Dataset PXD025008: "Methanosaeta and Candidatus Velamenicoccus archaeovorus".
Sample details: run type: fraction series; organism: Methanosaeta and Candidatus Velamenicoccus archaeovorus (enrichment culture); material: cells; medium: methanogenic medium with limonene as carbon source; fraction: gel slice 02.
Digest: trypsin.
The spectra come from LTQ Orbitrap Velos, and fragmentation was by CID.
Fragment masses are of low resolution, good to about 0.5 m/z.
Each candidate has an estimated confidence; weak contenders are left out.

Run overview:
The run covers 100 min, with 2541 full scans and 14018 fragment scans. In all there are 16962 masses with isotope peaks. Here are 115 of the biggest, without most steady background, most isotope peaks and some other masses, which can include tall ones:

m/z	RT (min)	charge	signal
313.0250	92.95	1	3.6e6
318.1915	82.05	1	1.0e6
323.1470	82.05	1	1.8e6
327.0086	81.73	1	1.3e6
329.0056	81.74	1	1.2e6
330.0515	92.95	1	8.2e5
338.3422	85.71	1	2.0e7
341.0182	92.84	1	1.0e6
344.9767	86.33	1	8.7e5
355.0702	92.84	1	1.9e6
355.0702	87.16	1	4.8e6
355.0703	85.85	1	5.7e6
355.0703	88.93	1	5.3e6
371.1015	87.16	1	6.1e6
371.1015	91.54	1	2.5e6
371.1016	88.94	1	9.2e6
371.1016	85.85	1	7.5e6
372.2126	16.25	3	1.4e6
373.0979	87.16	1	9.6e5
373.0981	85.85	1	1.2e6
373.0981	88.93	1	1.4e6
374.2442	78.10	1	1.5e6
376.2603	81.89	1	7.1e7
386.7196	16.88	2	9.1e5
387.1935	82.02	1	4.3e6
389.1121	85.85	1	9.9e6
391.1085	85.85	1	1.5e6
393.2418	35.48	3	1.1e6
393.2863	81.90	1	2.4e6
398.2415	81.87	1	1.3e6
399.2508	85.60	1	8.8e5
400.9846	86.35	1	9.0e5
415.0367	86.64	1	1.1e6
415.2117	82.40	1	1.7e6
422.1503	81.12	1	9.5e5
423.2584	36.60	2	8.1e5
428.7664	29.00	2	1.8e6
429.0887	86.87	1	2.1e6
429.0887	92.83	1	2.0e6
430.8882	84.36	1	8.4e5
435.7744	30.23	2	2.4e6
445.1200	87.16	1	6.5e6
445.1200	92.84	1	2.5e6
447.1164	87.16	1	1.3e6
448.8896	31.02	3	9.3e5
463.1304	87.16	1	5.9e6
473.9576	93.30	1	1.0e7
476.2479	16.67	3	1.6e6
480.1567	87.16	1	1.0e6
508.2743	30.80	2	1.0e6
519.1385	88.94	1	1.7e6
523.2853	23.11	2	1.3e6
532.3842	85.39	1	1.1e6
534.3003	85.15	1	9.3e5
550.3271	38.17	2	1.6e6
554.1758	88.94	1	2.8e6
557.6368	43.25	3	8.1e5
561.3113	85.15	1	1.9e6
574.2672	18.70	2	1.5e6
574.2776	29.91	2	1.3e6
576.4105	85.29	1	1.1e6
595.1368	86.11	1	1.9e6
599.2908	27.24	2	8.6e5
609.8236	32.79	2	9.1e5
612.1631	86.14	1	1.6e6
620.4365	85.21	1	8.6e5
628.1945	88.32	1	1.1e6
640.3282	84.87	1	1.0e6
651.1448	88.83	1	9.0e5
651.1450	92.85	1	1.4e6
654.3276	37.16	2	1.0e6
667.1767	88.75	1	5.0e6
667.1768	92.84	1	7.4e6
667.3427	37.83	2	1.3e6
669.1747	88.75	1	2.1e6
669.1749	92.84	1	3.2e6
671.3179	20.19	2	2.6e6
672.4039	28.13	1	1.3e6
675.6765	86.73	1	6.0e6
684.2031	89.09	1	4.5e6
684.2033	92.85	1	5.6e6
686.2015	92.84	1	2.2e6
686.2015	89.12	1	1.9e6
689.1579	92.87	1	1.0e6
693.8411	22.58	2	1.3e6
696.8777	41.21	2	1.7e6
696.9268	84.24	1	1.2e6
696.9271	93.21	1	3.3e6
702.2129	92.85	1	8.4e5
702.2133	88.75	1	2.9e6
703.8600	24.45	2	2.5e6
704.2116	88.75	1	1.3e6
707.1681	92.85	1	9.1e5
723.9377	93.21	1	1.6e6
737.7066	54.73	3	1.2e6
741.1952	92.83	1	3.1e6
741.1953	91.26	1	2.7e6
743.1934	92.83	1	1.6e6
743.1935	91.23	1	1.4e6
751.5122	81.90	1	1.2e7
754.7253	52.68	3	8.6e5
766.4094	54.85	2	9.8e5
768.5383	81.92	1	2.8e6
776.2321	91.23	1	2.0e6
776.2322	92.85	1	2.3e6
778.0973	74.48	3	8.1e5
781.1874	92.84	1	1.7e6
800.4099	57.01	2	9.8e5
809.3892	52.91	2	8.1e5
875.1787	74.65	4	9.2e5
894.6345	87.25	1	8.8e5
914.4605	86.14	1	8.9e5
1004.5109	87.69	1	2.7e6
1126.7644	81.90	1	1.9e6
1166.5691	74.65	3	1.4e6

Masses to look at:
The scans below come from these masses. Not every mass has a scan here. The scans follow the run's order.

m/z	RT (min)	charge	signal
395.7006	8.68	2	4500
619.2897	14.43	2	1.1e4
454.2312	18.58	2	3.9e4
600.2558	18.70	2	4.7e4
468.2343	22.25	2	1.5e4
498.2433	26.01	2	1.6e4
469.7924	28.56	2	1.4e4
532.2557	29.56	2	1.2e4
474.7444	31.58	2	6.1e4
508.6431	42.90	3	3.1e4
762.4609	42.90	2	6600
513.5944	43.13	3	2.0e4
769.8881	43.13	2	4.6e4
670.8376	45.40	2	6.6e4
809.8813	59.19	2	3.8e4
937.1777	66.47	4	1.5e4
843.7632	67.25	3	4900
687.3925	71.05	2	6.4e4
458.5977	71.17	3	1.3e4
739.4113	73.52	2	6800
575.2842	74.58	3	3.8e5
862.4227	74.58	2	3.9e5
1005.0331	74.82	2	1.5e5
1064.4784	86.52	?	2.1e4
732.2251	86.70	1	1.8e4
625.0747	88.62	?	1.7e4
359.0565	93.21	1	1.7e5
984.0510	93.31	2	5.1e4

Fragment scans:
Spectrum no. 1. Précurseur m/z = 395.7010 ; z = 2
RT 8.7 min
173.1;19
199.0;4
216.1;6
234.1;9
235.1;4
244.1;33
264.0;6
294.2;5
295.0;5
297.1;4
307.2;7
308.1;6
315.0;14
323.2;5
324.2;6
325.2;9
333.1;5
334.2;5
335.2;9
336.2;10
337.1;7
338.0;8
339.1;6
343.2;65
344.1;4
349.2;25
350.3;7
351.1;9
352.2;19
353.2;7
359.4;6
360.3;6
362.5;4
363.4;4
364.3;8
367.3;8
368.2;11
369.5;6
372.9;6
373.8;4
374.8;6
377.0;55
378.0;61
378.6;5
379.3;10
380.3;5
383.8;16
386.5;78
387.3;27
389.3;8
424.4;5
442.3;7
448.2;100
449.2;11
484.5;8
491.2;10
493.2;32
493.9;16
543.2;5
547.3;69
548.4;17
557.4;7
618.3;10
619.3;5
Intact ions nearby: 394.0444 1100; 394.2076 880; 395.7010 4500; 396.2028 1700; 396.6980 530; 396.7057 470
Sequence: DGAVVDSK (confidence 99%)
Labelled peaks: 234.1 (y2), 349.2 (y3), 448.2 (y4), 547.3 (y5), 618.3 (y6), 173.1 (b2), 244.1 (b3), 343.2 (b4), 442.3 (b5), 557.4 (b6), 325.2 (b4-H2O), 386.5 (p-H2O++), 350.3 (y3 iso1), 449.2 (y4 iso1), 548.4 (y5 iso1)

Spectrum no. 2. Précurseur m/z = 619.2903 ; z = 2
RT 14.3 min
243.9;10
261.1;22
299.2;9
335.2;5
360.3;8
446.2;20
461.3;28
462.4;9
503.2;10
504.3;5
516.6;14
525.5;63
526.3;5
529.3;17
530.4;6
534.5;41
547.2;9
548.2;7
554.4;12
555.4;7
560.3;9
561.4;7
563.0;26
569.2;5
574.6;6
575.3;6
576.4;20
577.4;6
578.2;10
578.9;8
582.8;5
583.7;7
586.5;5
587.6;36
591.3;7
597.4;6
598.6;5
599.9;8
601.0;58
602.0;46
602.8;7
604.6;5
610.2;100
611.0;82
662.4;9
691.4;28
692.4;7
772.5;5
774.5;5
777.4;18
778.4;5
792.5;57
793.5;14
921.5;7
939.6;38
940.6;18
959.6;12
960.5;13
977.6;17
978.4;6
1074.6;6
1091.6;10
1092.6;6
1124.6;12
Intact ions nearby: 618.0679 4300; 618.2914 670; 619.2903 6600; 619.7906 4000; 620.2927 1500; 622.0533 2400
Sequence: LGQM[Oxidation]TDDTVNK (confidence 99%)
Labelled peaks: 360.3 (y3), 461.3 (y4), 576.4 (y5), 691.4 (y6), 792.5 (y7), 939.6 (y8), 534.5 (y9++), 1124.6 (y10), 563.0 (y10++), 299.2 (b3), 446.2 (b4), 662.4 (b6), 777.4 (b7), 977.6 (b9), 1091.6 (b10), 774.5 (y7-H2O), 921.5 (y8-H2O), 525.5 (y9-H2O++), 529.3 (b5-H2O), 959.6 (b9-H2O), 960.5 (b9-NH3), 1074.6 (b10-NH3), 610.2 (p-H2O++), 462.4 (y4 iso1), 577.4 (y5 iso1), 692.4 (y6 iso1), 778.4 (b7 iso1), 793.5 (y7 iso1), 940.6 (y8 iso1), 978.4 (b9 iso1), 1092.6 (b10 iso1)

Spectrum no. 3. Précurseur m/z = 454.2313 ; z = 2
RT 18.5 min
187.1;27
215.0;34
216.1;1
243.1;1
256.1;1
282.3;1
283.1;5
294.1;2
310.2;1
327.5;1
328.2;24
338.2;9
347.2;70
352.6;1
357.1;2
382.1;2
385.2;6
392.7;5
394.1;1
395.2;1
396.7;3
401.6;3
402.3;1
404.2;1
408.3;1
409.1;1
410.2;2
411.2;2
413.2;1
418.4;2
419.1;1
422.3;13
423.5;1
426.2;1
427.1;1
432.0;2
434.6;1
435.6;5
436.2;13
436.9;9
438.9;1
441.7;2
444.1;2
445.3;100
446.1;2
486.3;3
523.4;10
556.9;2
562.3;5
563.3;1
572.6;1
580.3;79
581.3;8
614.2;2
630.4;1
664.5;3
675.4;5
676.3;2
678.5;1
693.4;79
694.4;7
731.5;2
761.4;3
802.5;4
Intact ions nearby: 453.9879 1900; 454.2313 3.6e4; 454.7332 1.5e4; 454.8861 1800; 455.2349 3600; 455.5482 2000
Sequence: DVLGTQM[Oxidation]K (confidence 99%)
Labelled peaks: 422.3 (y3), 523.4 (y4), 580.3 (y5), 693.4 (y6), 347.2 (y6++), 396.7 (y7++), 215.0 (b2), 328.2 (b3), 385.2 (b4), 486.3 (b5), 761.4 (b7), 562.3 (y5-H2O), 675.4 (y6-H2O), 338.2 (y6-H2O++), 187.1 (a2), 445.3 (p-H2O++), 423.5 (y3 iso1), 563.3 (y5-H2O iso1), 581.3 (y5 iso1), 694.4 (y6 iso1)

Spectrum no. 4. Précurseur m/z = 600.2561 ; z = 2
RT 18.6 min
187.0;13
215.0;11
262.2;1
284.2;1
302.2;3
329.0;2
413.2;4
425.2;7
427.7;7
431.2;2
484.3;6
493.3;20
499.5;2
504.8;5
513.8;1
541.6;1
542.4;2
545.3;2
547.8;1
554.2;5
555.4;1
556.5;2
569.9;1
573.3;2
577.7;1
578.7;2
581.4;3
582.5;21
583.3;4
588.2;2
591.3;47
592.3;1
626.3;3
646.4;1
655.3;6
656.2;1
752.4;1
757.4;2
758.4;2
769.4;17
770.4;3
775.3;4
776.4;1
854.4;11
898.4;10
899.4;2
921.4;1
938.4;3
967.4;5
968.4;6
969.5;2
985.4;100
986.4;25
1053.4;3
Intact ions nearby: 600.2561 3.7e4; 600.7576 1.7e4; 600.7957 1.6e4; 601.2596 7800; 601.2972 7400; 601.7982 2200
Sequence: DVSENTEYDK (confidence 99%)
Labelled peaks: 262.2 (y2), 425.2 (y3), 554.2 (y4), 655.3 (y5), 769.4 (y6), 898.4 (y7), 985.4 (y8), 493.3 (y8++), 215.0 (b2), 302.2 (b3), 431.2 (b4), 545.3 (b5), 775.3 (b7), 938.4 (b8), 1053.4 (b9), 967.4 (y8-H2O), 968.4 (y8-NH3), 413.2 (b4-H2O), 757.4 (b7-H2O), 187.0 (a2), 591.3 (p-H2O++), 555.4 (y4 iso1), 656.2 (y5 iso1), 770.4 (y6 iso1), 776.4 (b7 iso1), 899.4 (y7 iso1), 969.5 (y8-NH3 iso1), 986.4 (y8 iso1)

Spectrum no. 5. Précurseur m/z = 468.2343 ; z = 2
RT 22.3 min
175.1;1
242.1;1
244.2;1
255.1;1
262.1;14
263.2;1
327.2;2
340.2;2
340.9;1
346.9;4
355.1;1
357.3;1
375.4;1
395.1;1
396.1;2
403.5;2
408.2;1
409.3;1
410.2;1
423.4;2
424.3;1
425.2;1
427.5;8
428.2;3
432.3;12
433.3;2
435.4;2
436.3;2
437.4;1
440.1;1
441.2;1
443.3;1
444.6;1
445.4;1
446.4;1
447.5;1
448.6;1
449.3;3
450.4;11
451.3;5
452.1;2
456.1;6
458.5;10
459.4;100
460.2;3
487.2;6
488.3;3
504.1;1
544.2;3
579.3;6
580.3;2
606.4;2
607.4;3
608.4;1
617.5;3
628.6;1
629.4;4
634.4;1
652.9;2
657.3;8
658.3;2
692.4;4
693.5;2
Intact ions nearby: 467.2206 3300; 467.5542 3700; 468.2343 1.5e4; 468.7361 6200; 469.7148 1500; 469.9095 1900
Sequence: QDLM[Oxidation]GISR (confidence 99%)
Labelled peaks: 262.1 (y2), 432.3 (y4), 579.3 (y5), 692.4 (y6), 346.9 (y6++), 487.2 (b4-NH3), 544.2 (b5-NH3), 657.3 (b6-NH3), 459.4 (p-H2O++), 433.3 (y4 iso1), 580.3 (y5 iso1), 658.3 (b6-NH3 iso1), 693.5 (y6 iso1)

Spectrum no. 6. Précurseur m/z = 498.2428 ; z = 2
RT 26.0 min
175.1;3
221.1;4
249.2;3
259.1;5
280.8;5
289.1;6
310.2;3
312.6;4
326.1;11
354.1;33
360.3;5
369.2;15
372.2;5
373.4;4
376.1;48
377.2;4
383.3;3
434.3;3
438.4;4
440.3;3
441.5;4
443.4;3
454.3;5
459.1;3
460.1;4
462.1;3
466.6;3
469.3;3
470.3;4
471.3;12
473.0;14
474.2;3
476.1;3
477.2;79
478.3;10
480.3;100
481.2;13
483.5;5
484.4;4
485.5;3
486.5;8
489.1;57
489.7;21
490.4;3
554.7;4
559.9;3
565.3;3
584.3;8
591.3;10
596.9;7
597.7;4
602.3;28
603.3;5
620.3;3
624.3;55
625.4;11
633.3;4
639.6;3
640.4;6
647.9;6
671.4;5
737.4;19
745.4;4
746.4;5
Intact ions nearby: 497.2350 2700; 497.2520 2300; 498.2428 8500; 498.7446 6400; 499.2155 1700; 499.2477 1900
Sequence: EEIFTSNR (confidence 99%)
Labelled peaks: 175.1 (y1), 289.1 (y2), 376.1 (y3), 477.2 (y4), 624.3 (y5), 737.4 (y6), 369.2 (y6++), 259.1 (b2), 372.2 (b3), 620.3 (b5), 354.1 (b3-H2O), 602.3 (b5-H2O), 489.1 (p-H2O++), 377.2 (y3 iso1), 478.3 (y4 iso1), 603.3 (b5-H2O iso1), 625.4 (y5 iso1)

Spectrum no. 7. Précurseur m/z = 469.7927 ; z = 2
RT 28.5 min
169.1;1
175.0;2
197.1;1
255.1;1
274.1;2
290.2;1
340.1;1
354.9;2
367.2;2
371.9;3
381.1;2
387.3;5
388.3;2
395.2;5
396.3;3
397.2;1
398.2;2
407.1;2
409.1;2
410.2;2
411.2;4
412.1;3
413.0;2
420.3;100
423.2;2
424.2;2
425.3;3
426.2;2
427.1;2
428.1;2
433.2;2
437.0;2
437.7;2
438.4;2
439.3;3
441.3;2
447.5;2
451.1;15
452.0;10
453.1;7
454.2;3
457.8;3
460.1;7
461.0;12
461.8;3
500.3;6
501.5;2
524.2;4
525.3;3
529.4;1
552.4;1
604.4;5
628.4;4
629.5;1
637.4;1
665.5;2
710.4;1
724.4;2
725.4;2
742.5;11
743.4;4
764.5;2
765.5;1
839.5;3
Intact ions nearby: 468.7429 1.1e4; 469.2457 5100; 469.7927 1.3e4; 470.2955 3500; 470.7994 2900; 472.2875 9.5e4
Sequence: VPNQILVR (confidence 99%)
Labelled peaks: 274.1 (y2), 387.3 (y3), 500.3 (y4), 628.4 (y5), 742.5 (y6), 371.9 (y6++), 839.5 (y7), 420.3 (y7++), 439.3 (b4), 725.4 (y6-NH3), 461.0 (p-H2O++), 388.3 (y3 iso1), 501.5 (y4 iso1), 629.5 (y5 iso1), 743.4 (y6 iso1)

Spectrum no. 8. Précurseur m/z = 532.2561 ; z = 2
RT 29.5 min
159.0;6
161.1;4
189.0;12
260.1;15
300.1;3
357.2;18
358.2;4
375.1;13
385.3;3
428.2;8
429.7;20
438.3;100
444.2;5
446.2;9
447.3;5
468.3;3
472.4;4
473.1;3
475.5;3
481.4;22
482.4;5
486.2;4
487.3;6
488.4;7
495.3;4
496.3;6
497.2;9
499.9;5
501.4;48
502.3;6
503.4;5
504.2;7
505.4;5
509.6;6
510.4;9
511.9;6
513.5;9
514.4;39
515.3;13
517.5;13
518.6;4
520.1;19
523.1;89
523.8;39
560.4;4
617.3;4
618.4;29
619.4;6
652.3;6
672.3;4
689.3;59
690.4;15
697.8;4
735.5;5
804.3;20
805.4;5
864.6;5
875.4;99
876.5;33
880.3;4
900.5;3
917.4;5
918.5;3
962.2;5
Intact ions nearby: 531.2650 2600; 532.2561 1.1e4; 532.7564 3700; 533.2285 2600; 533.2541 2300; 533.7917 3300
Sequence: TSWANEDLK (confidence 99%)
Labelled peaks: 260.1 (y2), 504.2 (y4), 618.4 (y5), 689.3 (y6), 875.4 (y7), 438.3 (y7++), 189.0 (b2), 446.2 (b4), 560.4 (b5), 804.3 (b7), 917.4 (b8), 486.2 (y4-H2O), 487.3 (y4-NH3), 428.2 (b4-H2O), 900.5 (b8-NH3), 161.1 (a2), 357.2 (b3-H2O or y3-H2O), 375.1 (b3 or y3), 523.1 (p-H2O++), 159.0 (W immonium), 619.4 (y5 iso1), 690.4 (y6 iso1), 805.4 (b7 iso1), 876.5 (y7 iso1), 918.5 (b8 iso1)

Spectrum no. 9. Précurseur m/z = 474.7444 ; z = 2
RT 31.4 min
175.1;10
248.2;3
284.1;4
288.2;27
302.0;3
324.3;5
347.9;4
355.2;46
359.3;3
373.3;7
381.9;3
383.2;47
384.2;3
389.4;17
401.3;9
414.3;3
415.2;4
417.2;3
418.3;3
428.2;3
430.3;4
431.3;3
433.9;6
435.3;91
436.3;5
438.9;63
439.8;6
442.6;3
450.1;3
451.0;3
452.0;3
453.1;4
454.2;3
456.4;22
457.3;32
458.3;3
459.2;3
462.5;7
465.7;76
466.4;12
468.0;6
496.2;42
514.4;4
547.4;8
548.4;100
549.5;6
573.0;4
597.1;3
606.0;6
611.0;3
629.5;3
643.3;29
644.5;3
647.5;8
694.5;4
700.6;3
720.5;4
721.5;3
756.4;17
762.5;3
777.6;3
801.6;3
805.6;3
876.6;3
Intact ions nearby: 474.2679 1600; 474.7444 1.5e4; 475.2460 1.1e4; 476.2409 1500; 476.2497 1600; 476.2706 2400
Sequence: EGDVLM[Oxidation]IR (confidence 99%)
Labelled peaks: 175.1 (y1), 288.2 (y2), 435.3 (y3), 548.4 (y4), 647.5 (y5), 762.5 (y6), 401.3 (b4), 514.4 (b5), 418.3 (y3-NH3), 801.6 (y7-H2O), 284.1 (b3-H2O), 383.2 (b4-H2O), 496.2 (b5-H2O), 643.3 (b6-H2O), 756.4 (b7-H2O), 465.7 (p-H2O++), 384.2 (b4-H2O iso1), 436.3 (y3 iso1), 549.5 (y4 iso1), 644.5 (b6-H2O iso1)

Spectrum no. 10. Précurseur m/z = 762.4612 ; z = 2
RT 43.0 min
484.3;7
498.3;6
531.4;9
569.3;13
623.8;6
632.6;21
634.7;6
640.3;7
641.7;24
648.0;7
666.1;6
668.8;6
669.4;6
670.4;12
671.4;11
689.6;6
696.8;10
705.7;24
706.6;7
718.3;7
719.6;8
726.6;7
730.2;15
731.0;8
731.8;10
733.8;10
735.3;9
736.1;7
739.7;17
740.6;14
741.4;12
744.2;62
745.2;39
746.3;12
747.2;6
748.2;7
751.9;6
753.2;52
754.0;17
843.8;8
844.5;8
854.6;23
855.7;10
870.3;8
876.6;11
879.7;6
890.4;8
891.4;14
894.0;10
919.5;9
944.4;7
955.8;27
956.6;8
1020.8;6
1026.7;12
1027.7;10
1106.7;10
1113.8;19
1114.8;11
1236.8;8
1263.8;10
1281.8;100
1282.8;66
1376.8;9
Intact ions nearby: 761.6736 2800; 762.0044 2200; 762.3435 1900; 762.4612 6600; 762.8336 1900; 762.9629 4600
Sequence: GGKPASATPLLLGITK (confidence 99%)
Labelled peaks: 531.4 (y5), 854.6 (y8), 955.8 (y9), 1026.7 (y10), 1113.8 (y11), 1281.8 (y13), 641.7 (y13++), 705.7 (y14++), 498.3 (b6), 569.3 (b7), 670.4 (b8), 1106.7 (b12), 632.6 (y13-H2O++), 753.2 (p-H2O++), 855.7 (y8 iso1), 956.6 (y9 iso1), 1027.7 (y10 iso1), 1114.8 (y11 iso1), 1282.8 (y13 iso1)

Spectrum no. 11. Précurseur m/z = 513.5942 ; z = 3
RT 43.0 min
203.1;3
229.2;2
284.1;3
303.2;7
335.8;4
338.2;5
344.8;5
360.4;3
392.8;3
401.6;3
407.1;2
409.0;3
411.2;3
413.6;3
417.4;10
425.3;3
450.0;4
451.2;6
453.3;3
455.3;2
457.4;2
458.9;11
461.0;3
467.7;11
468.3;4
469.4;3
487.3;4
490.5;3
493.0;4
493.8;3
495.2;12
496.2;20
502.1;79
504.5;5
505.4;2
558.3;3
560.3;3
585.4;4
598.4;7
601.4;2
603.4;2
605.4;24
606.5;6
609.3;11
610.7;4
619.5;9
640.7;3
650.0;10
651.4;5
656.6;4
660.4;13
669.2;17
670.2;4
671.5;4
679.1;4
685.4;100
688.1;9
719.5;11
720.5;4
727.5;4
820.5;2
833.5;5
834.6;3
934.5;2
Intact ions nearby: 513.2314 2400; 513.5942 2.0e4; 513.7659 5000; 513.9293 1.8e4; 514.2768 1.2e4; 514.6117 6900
Sequence: TTVTDTSNNPFTIK (confidence 90%)
Labelled peaks: 605.4 (y5), 719.5 (y6), 833.5 (y7), 417.4 (y7++), 461.0 (y8++), 669.2 (y12++), 203.1 (b2), 820.5 (b8), 934.5 (b9), 467.7 (b9++), 601.4 (b6-H2O), 458.9 (b9-H2O++), 688.1 (b13-H2O++), 619.5 (y11++ or b6), 606.5 (y5 iso1), 720.5 (y6 iso1), 834.6 (y7 iso1)

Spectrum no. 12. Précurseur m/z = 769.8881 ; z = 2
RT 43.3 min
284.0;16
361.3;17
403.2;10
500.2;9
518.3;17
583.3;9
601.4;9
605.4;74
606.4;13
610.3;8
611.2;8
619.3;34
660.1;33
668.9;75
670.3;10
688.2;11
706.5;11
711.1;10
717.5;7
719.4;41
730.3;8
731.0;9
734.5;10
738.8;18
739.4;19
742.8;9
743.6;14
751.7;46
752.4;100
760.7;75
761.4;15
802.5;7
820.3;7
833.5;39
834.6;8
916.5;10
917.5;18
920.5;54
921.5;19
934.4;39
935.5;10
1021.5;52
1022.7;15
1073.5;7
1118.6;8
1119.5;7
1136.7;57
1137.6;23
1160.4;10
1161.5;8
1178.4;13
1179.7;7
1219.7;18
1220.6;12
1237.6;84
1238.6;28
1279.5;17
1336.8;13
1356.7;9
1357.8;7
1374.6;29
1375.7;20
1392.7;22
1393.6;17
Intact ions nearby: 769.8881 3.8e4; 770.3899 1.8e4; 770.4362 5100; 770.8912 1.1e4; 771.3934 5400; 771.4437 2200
The same neutral mass as scan 11, at another charge and at about the same time. Recurring here: scan 11's b8, b9, y5, y6, y7 and y12++.
Sequence: TTVTDTSNNPFTIK (confidence 99%)
Labelled peaks: 361.3 (y3), 605.4 (y5), 719.4 (y6), 833.5 (y7), 920.5 (y8), 1021.5 (y9), 1136.7 (y10), 1237.6 (y11), 1336.8 (y12), 668.9 (y12++), 403.2 (b4), 518.3 (b5), 619.3 (b6), 706.5 (b7), 820.3 (b8), 934.4 (b9), 1178.4 (b11), 1279.5 (b12), 1392.7 (b13), 1118.6 (y10-H2O), 500.2 (b5-H2O), 601.4 (b6-H2O), 802.5 (b8-H2O), 916.5 (b9-H2O), 917.5 (b9-NH3), 1374.6 (b13-H2O), 760.7 (p-H2O++), 606.4 (y5 iso1), 834.6 (y7 iso1), 921.5 (y8 iso1), 935.5 (b9 iso1), 1022.7 (y9 iso1), 1137.6 (y10 iso1), 1238.6 (y11 iso1), 1393.6 (b13 iso1)

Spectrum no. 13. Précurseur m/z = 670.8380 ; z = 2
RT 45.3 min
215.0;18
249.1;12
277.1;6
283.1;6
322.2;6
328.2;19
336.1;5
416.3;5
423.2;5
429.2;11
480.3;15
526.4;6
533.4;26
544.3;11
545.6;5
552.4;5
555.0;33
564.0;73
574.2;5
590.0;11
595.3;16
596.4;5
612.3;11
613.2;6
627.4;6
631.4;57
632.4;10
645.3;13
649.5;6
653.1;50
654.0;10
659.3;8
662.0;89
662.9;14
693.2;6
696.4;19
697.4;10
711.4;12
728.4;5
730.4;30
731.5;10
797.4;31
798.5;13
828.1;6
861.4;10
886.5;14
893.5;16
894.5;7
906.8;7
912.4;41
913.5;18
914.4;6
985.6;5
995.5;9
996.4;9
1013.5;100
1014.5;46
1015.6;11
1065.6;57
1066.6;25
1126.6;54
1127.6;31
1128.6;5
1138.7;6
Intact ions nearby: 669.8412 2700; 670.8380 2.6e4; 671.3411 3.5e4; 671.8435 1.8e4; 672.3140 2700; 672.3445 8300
Sequence: TLITDTTDGTFR (confidence 99%)
Labelled peaks: 322.2 (y2), 423.2 (y3), 480.3 (y4), 595.3 (y5), 696.4 (y6), 797.4 (y7), 912.4 (y8), 1013.5 (y9), 1126.6 (y10), 564.0 (y10++), 215.0 (b2), 328.2 (b3), 429.2 (b4), 544.3 (b5), 645.3 (b6), 861.4 (b8), 995.5 (y9-H2O), 996.4 (y9-NH3), 526.4 (b5-H2O), 627.4 (b6-H2O), 728.4 (b7-H2O), 1138.7 (a11), 662.0 (p-H2O++), 596.4 (y5 iso1), 697.4 (y6 iso1), 798.5 (y7 iso1), 913.5 (y8 iso1), 1014.5 (y9 iso1), 1127.6 (y10 iso1)

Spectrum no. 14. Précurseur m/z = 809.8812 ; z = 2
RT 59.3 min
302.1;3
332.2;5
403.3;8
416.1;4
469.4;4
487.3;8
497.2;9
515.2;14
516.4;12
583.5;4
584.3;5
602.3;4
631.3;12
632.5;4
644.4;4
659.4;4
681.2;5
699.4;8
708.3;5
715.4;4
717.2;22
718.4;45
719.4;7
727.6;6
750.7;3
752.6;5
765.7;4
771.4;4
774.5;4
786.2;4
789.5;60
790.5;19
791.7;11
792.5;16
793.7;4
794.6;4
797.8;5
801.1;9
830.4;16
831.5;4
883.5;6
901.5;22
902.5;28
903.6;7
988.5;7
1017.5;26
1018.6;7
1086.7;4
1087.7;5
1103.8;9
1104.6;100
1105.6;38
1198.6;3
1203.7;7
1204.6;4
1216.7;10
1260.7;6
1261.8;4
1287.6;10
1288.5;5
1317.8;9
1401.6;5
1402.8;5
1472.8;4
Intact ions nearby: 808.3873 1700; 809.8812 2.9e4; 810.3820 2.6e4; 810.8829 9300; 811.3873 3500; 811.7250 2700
Sequence: unknown

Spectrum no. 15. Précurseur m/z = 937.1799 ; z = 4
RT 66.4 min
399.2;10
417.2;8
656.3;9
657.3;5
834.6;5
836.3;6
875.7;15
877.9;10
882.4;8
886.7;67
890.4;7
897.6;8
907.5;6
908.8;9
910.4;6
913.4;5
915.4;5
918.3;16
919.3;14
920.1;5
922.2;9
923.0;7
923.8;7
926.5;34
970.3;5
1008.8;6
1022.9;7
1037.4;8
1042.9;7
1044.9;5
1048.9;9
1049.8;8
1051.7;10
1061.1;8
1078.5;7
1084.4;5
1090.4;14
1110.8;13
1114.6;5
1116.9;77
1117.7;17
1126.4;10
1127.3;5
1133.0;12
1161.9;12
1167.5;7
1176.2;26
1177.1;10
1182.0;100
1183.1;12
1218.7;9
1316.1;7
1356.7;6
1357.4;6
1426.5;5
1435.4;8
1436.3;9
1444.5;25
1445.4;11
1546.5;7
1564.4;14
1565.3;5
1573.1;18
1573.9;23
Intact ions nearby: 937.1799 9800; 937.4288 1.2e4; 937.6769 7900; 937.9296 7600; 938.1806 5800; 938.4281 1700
Sequence: not identified

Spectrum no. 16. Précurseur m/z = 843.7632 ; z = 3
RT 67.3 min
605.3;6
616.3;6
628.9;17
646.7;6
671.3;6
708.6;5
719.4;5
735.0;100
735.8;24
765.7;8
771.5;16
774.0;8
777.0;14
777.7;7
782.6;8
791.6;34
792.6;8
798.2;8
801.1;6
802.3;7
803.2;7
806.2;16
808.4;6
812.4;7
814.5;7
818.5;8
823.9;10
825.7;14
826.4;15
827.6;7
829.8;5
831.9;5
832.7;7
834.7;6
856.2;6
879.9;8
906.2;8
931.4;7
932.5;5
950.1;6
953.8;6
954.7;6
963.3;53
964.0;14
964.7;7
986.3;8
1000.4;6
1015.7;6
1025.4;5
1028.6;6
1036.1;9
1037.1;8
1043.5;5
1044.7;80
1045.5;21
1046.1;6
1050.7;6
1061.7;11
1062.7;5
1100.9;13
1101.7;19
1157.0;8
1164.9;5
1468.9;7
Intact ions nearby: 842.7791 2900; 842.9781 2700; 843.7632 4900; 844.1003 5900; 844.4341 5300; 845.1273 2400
Sequence: ISQLYNTQIPDGMHIFGELPAGK (confidence 99%)
Labelled peaks: 671.3 (y7), 818.5 (y8), 628.9 (y12++), 1468.9 (y14), 735.0 (y14++), 791.6 (y15++), 906.2 (y17++), 963.3 (y18++), 1044.7 (y19++), 1100.9 (y20++), 806.2 (y22+++), 605.3 (b5), 719.4 (b6), 1061.7 (b9), 782.6 (y15-H2O++), 1043.5 (b9-H2O), 1062.7 (b9 iso1)

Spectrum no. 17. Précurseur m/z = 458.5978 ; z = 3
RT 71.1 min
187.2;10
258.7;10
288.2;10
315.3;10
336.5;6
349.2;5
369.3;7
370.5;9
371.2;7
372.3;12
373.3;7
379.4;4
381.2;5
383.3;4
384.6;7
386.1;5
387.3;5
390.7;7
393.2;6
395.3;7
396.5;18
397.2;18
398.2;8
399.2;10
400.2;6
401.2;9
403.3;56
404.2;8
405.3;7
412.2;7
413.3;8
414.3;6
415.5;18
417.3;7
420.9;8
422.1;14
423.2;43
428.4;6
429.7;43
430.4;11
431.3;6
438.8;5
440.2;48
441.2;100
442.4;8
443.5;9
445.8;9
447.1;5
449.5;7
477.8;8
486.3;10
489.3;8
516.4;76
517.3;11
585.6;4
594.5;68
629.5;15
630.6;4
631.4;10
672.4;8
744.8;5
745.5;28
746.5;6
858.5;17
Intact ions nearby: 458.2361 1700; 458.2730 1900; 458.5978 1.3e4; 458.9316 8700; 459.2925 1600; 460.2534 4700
Sequence: VSPLSFNLIDIR (confidence 99%)
Labelled peaks: 288.2 (y2), 403.3 (y3), 516.4 (y4), 258.7 (y4++), 629.5 (y5), 315.3 (y5++), 372.3 (y6++), 445.8 (y7++), 489.3 (y8++), 594.5 (y10++), 187.2 (b2), 397.2 (b4), 631.4 (b6), 745.5 (b7), 858.5 (b8), 429.7 (b8++), 486.3 (b9++), 379.4 (b4-H2O), 420.9 (b8-H2O++), 369.3 (a4), 404.2 (y3 iso1), 517.3 (y4 iso1), 630.6 (y5 iso1), 746.5 (b7 iso1)

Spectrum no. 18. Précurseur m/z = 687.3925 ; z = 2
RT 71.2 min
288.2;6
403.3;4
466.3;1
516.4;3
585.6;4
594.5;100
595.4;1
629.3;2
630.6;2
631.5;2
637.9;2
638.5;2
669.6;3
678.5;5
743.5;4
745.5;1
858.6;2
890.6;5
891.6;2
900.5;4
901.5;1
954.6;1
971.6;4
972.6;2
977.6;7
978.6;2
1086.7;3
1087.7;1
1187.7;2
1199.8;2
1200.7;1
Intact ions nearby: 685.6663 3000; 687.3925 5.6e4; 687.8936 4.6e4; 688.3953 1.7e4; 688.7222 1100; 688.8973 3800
The same neutral mass as scan 17, at another charge and at about the same time. Shared peaks include scan 17's b7, b8, y2, y3, y4 and y10++.
Sequence: VSPLSFNLIDIR (confidence 99%)
Labelled peaks: 288.2 (y2), 403.3 (y3), 516.4 (y4), 743.5 (y6), 890.6 (y7), 977.6 (y8), 594.5 (y10++), 637.9 (y11++), 745.5 (b7), 858.6 (b8), 971.6 (b9), 1086.7 (b10), 1199.8 (b11), 585.6 (y10-H2O++), 466.3 (b5-H2O), 954.6 (b9-NH3), 678.5 (p-H2O++), 891.6 (y7 iso1), 972.6 (b9 iso1), 978.6 (y8 iso1), 1087.7 (b10 iso1), 1200.7 (b11 iso1)

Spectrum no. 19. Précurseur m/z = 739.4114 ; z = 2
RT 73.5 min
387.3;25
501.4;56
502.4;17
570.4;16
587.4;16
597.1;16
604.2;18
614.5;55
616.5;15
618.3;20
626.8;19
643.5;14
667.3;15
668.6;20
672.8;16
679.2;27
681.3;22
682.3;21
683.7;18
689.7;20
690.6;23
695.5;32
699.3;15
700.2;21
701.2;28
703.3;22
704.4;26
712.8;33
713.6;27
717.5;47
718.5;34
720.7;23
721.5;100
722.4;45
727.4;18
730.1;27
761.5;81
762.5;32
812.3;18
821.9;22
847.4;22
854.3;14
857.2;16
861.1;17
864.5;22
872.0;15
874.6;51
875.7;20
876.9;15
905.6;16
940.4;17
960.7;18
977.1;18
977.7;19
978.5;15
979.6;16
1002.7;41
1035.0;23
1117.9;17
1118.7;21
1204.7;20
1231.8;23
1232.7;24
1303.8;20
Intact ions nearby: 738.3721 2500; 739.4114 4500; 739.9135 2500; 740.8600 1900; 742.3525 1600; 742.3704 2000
Sequence: VFNDQLFLNLVR (confidence 99%)
Labelled peaks: 387.3 (y3), 501.4 (y4), 614.5 (y5), 761.5 (y6), 874.6 (y7), 1002.7 (y8), 1231.8 (y10), 616.5 (y10++), 717.5 (b6), 864.5 (b7), 977.7 (b8), 1204.7 (b10), 1303.8 (b11), 502.4 (y4 iso1), 762.5 (y6 iso1), 875.7 (y7 iso1)

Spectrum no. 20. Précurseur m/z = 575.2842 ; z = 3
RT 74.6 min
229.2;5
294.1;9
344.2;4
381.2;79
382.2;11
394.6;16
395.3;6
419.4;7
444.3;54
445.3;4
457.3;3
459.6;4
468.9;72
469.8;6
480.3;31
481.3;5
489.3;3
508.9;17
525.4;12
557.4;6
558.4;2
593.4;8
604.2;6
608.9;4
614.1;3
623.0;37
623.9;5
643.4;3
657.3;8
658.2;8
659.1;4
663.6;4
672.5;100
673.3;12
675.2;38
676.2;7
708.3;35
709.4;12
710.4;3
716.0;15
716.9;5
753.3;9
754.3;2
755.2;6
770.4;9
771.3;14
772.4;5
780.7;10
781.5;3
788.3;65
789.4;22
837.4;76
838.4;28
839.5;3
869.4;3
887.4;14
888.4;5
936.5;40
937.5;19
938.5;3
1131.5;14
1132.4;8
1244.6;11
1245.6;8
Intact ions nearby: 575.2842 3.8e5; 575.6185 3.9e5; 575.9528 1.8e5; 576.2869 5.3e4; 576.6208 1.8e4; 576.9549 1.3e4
Sequence: TNDSADAIVEDLVSFK (confidence 99%)
Labelled peaks: 294.1 (y2), 381.2 (y3), 480.3 (y4), 593.4 (y5), 708.3 (y6), 837.4 (y7), 419.4 (y7++), 936.5 (y8), 468.9 (y8++), 525.4 (y9++), 489.3 (b5), 604.2 (b6), 675.2 (b7), 788.3 (b8), 394.6 (b8++), 887.4 (b9), 444.3 (b9++), 508.9 (b10++), 1131.5 (b11), 1244.6 (b12), 623.0 (b12++), 672.5 (b13++), 716.0 (b14++), 657.3 (b7-H2O), 658.2 (b7-NH3), 770.4 (b8-H2O), 771.3 (b8-NH3), 869.4 (b9-H2O), 557.4 (b11-H2O++), 382.2 (y3 iso1), 481.3 (y4 iso1), 659.1 (b7-NH3 iso1), 676.2 (b7 iso1), 709.4 (y6 iso1), 772.4 (b8-NH3 iso1), 838.4 (y7 iso1), 888.4 (b9 iso1), 937.5 (y8 iso1), 1132.4 (b11 iso1), 1245.6 (b12 iso1)

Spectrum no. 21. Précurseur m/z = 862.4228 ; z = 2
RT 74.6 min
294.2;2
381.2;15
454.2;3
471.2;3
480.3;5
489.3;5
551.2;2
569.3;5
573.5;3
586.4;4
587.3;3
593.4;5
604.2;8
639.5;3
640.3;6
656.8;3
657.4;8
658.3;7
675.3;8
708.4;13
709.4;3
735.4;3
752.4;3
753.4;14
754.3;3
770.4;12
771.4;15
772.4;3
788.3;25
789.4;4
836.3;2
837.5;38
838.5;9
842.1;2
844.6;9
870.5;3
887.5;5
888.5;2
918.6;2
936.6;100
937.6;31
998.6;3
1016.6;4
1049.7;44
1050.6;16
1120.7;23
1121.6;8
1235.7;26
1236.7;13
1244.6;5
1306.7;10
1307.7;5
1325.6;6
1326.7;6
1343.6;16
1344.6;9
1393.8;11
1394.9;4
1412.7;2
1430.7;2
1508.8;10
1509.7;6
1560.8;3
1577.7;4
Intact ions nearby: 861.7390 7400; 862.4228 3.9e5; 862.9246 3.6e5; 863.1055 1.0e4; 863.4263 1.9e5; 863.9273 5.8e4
The same neutral mass as scan 20, in a different charge state and at about the same time. Shared peaks include that scan's b12, y2, y3, y4, y5, y6, y7 and y8.
Sequence: TNDSADAIVEDLVSFK (confidence 99%)
Labelled peaks: 294.2 (y2), 381.2 (y3), 480.3 (y4), 593.4 (y5), 708.4 (y6), 837.5 (y7), 936.6 (y8), 1049.7 (y9), 1120.7 (y10), 1235.7 (y11), 1306.7 (y12), 1393.8 (y13), 1508.8 (y14), 489.3 (b5), 604.2 (b6), 675.3 (b7), 788.3 (b8), 887.5 (b9), 1016.6 (b10), 1244.6 (b12), 1343.6 (b13), 1430.7 (b14), 1577.7 (b15), 918.6 (y8-H2O), 471.2 (b5-H2O), 586.4 (b6-H2O), 657.4 (b7-H2O), 770.4 (b8-H2O), 771.4 (b8-NH3), 870.5 (b9-NH3), 998.6 (b10-H2O), 1325.6 (b13-H2O), 1326.7 (b13-NH3), 1412.7 (b14-H2O), 1560.8 (b15-NH3), 709.4 (y6 iso1), 772.4 (b8-NH3 iso1), 789.4 (b8 iso1), 838.5 (y7 iso1), 888.5 (b9 iso1), 937.6 (y8 iso1), 1050.6 (y9 iso1), 1121.6 (y10 iso1), 1236.7 (y11 iso1), 1307.7 (y12 iso1), 1344.6 (b13 iso1), 1394.9 (y13 iso1), 1509.7 (y14 iso1)

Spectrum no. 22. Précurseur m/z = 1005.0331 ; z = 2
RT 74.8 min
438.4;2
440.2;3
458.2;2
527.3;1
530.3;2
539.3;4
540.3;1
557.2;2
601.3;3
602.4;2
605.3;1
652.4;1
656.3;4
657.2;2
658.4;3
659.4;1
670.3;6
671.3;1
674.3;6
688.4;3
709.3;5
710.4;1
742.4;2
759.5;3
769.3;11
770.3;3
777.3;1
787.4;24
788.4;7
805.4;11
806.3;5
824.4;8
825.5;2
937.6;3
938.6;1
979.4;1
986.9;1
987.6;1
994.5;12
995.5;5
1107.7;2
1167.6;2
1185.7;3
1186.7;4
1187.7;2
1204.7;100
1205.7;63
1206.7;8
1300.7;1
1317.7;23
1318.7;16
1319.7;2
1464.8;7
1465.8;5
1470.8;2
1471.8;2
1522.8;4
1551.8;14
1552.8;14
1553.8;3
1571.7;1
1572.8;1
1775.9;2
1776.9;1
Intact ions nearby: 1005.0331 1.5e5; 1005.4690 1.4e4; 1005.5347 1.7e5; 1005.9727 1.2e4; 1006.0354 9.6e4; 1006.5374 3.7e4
Sequence: AGETVSFLPIGIDGITGFSK (confidence 99%)
Labelled peaks: 539.3 (y5), 709.3 (y7), 824.4 (y8), 937.6 (y9), 994.5 (y10), 1204.7 (y12), 1317.7 (y13), 1464.8 (y14), 1551.8 (y15), 458.2 (b5), 805.4 (b8), 1185.7 (b12), 1470.8 (b15), 1775.9 (b18), 1186.7 (y12-H2O), 440.2 (b5-H2O), 674.3 (b7-H2O), 787.4 (b8-H2O), 1167.6 (b12-H2O), 540.3 (y5 iso1), 710.4 (y7 iso1), 825.5 (y8 iso1), 938.6 (y9 iso1), 995.5 (y10 iso1), 1205.7 (y12 iso1), 1318.7 (y13 iso1), 1465.8 (y14 iso1), 1471.8 (b15 iso1), 1552.8 (y15 iso1), 1776.9 (b18 iso1)

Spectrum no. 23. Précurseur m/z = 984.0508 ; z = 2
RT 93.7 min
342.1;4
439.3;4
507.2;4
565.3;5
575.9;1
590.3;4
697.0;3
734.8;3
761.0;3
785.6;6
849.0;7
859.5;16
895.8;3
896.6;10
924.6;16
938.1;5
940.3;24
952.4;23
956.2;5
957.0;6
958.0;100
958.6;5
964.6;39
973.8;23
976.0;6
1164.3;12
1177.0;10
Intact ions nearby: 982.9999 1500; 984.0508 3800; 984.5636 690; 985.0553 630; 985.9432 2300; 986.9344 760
Sequence: no confident match

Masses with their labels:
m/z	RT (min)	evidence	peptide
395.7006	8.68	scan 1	DGAVVDSK
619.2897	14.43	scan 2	LGQM[Oxidation]TDDTVNK
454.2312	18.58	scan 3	DVLGTQM[Oxidation]K
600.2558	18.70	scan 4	DVSENTEYDK
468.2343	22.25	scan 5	QDLM[Oxidation]GISR
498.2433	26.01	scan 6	EEIFTSNR
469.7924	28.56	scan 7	VPNQILVR
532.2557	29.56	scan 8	TSWANEDLK
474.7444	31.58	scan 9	EGDVLM[Oxidation]IR
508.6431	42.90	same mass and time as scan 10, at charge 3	GGKPASATPLLLGITK
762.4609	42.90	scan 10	GGKPASATPLLLGITK
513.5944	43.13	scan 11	TTVTDTSNNPFTIK
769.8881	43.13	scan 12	TTVTDTSNNPFTIK
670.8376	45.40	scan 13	TLITDTTDGTFR
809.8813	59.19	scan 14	unknown
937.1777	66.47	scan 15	unknown
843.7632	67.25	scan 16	ISQLYNTQIPDGMHIFGELPAGK
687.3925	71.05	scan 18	VSPLSFNLIDIR
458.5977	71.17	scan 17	VSPLSFNLIDIR
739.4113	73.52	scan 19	VFNDQLFLNLVR
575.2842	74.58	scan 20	TNDSADAIVEDLVSFK
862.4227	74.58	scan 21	TNDSADAIVEDLVSFK
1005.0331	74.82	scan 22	AGETVSFLPIGIDGITGFSK
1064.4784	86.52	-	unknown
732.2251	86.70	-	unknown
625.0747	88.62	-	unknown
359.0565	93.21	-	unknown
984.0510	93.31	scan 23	unknown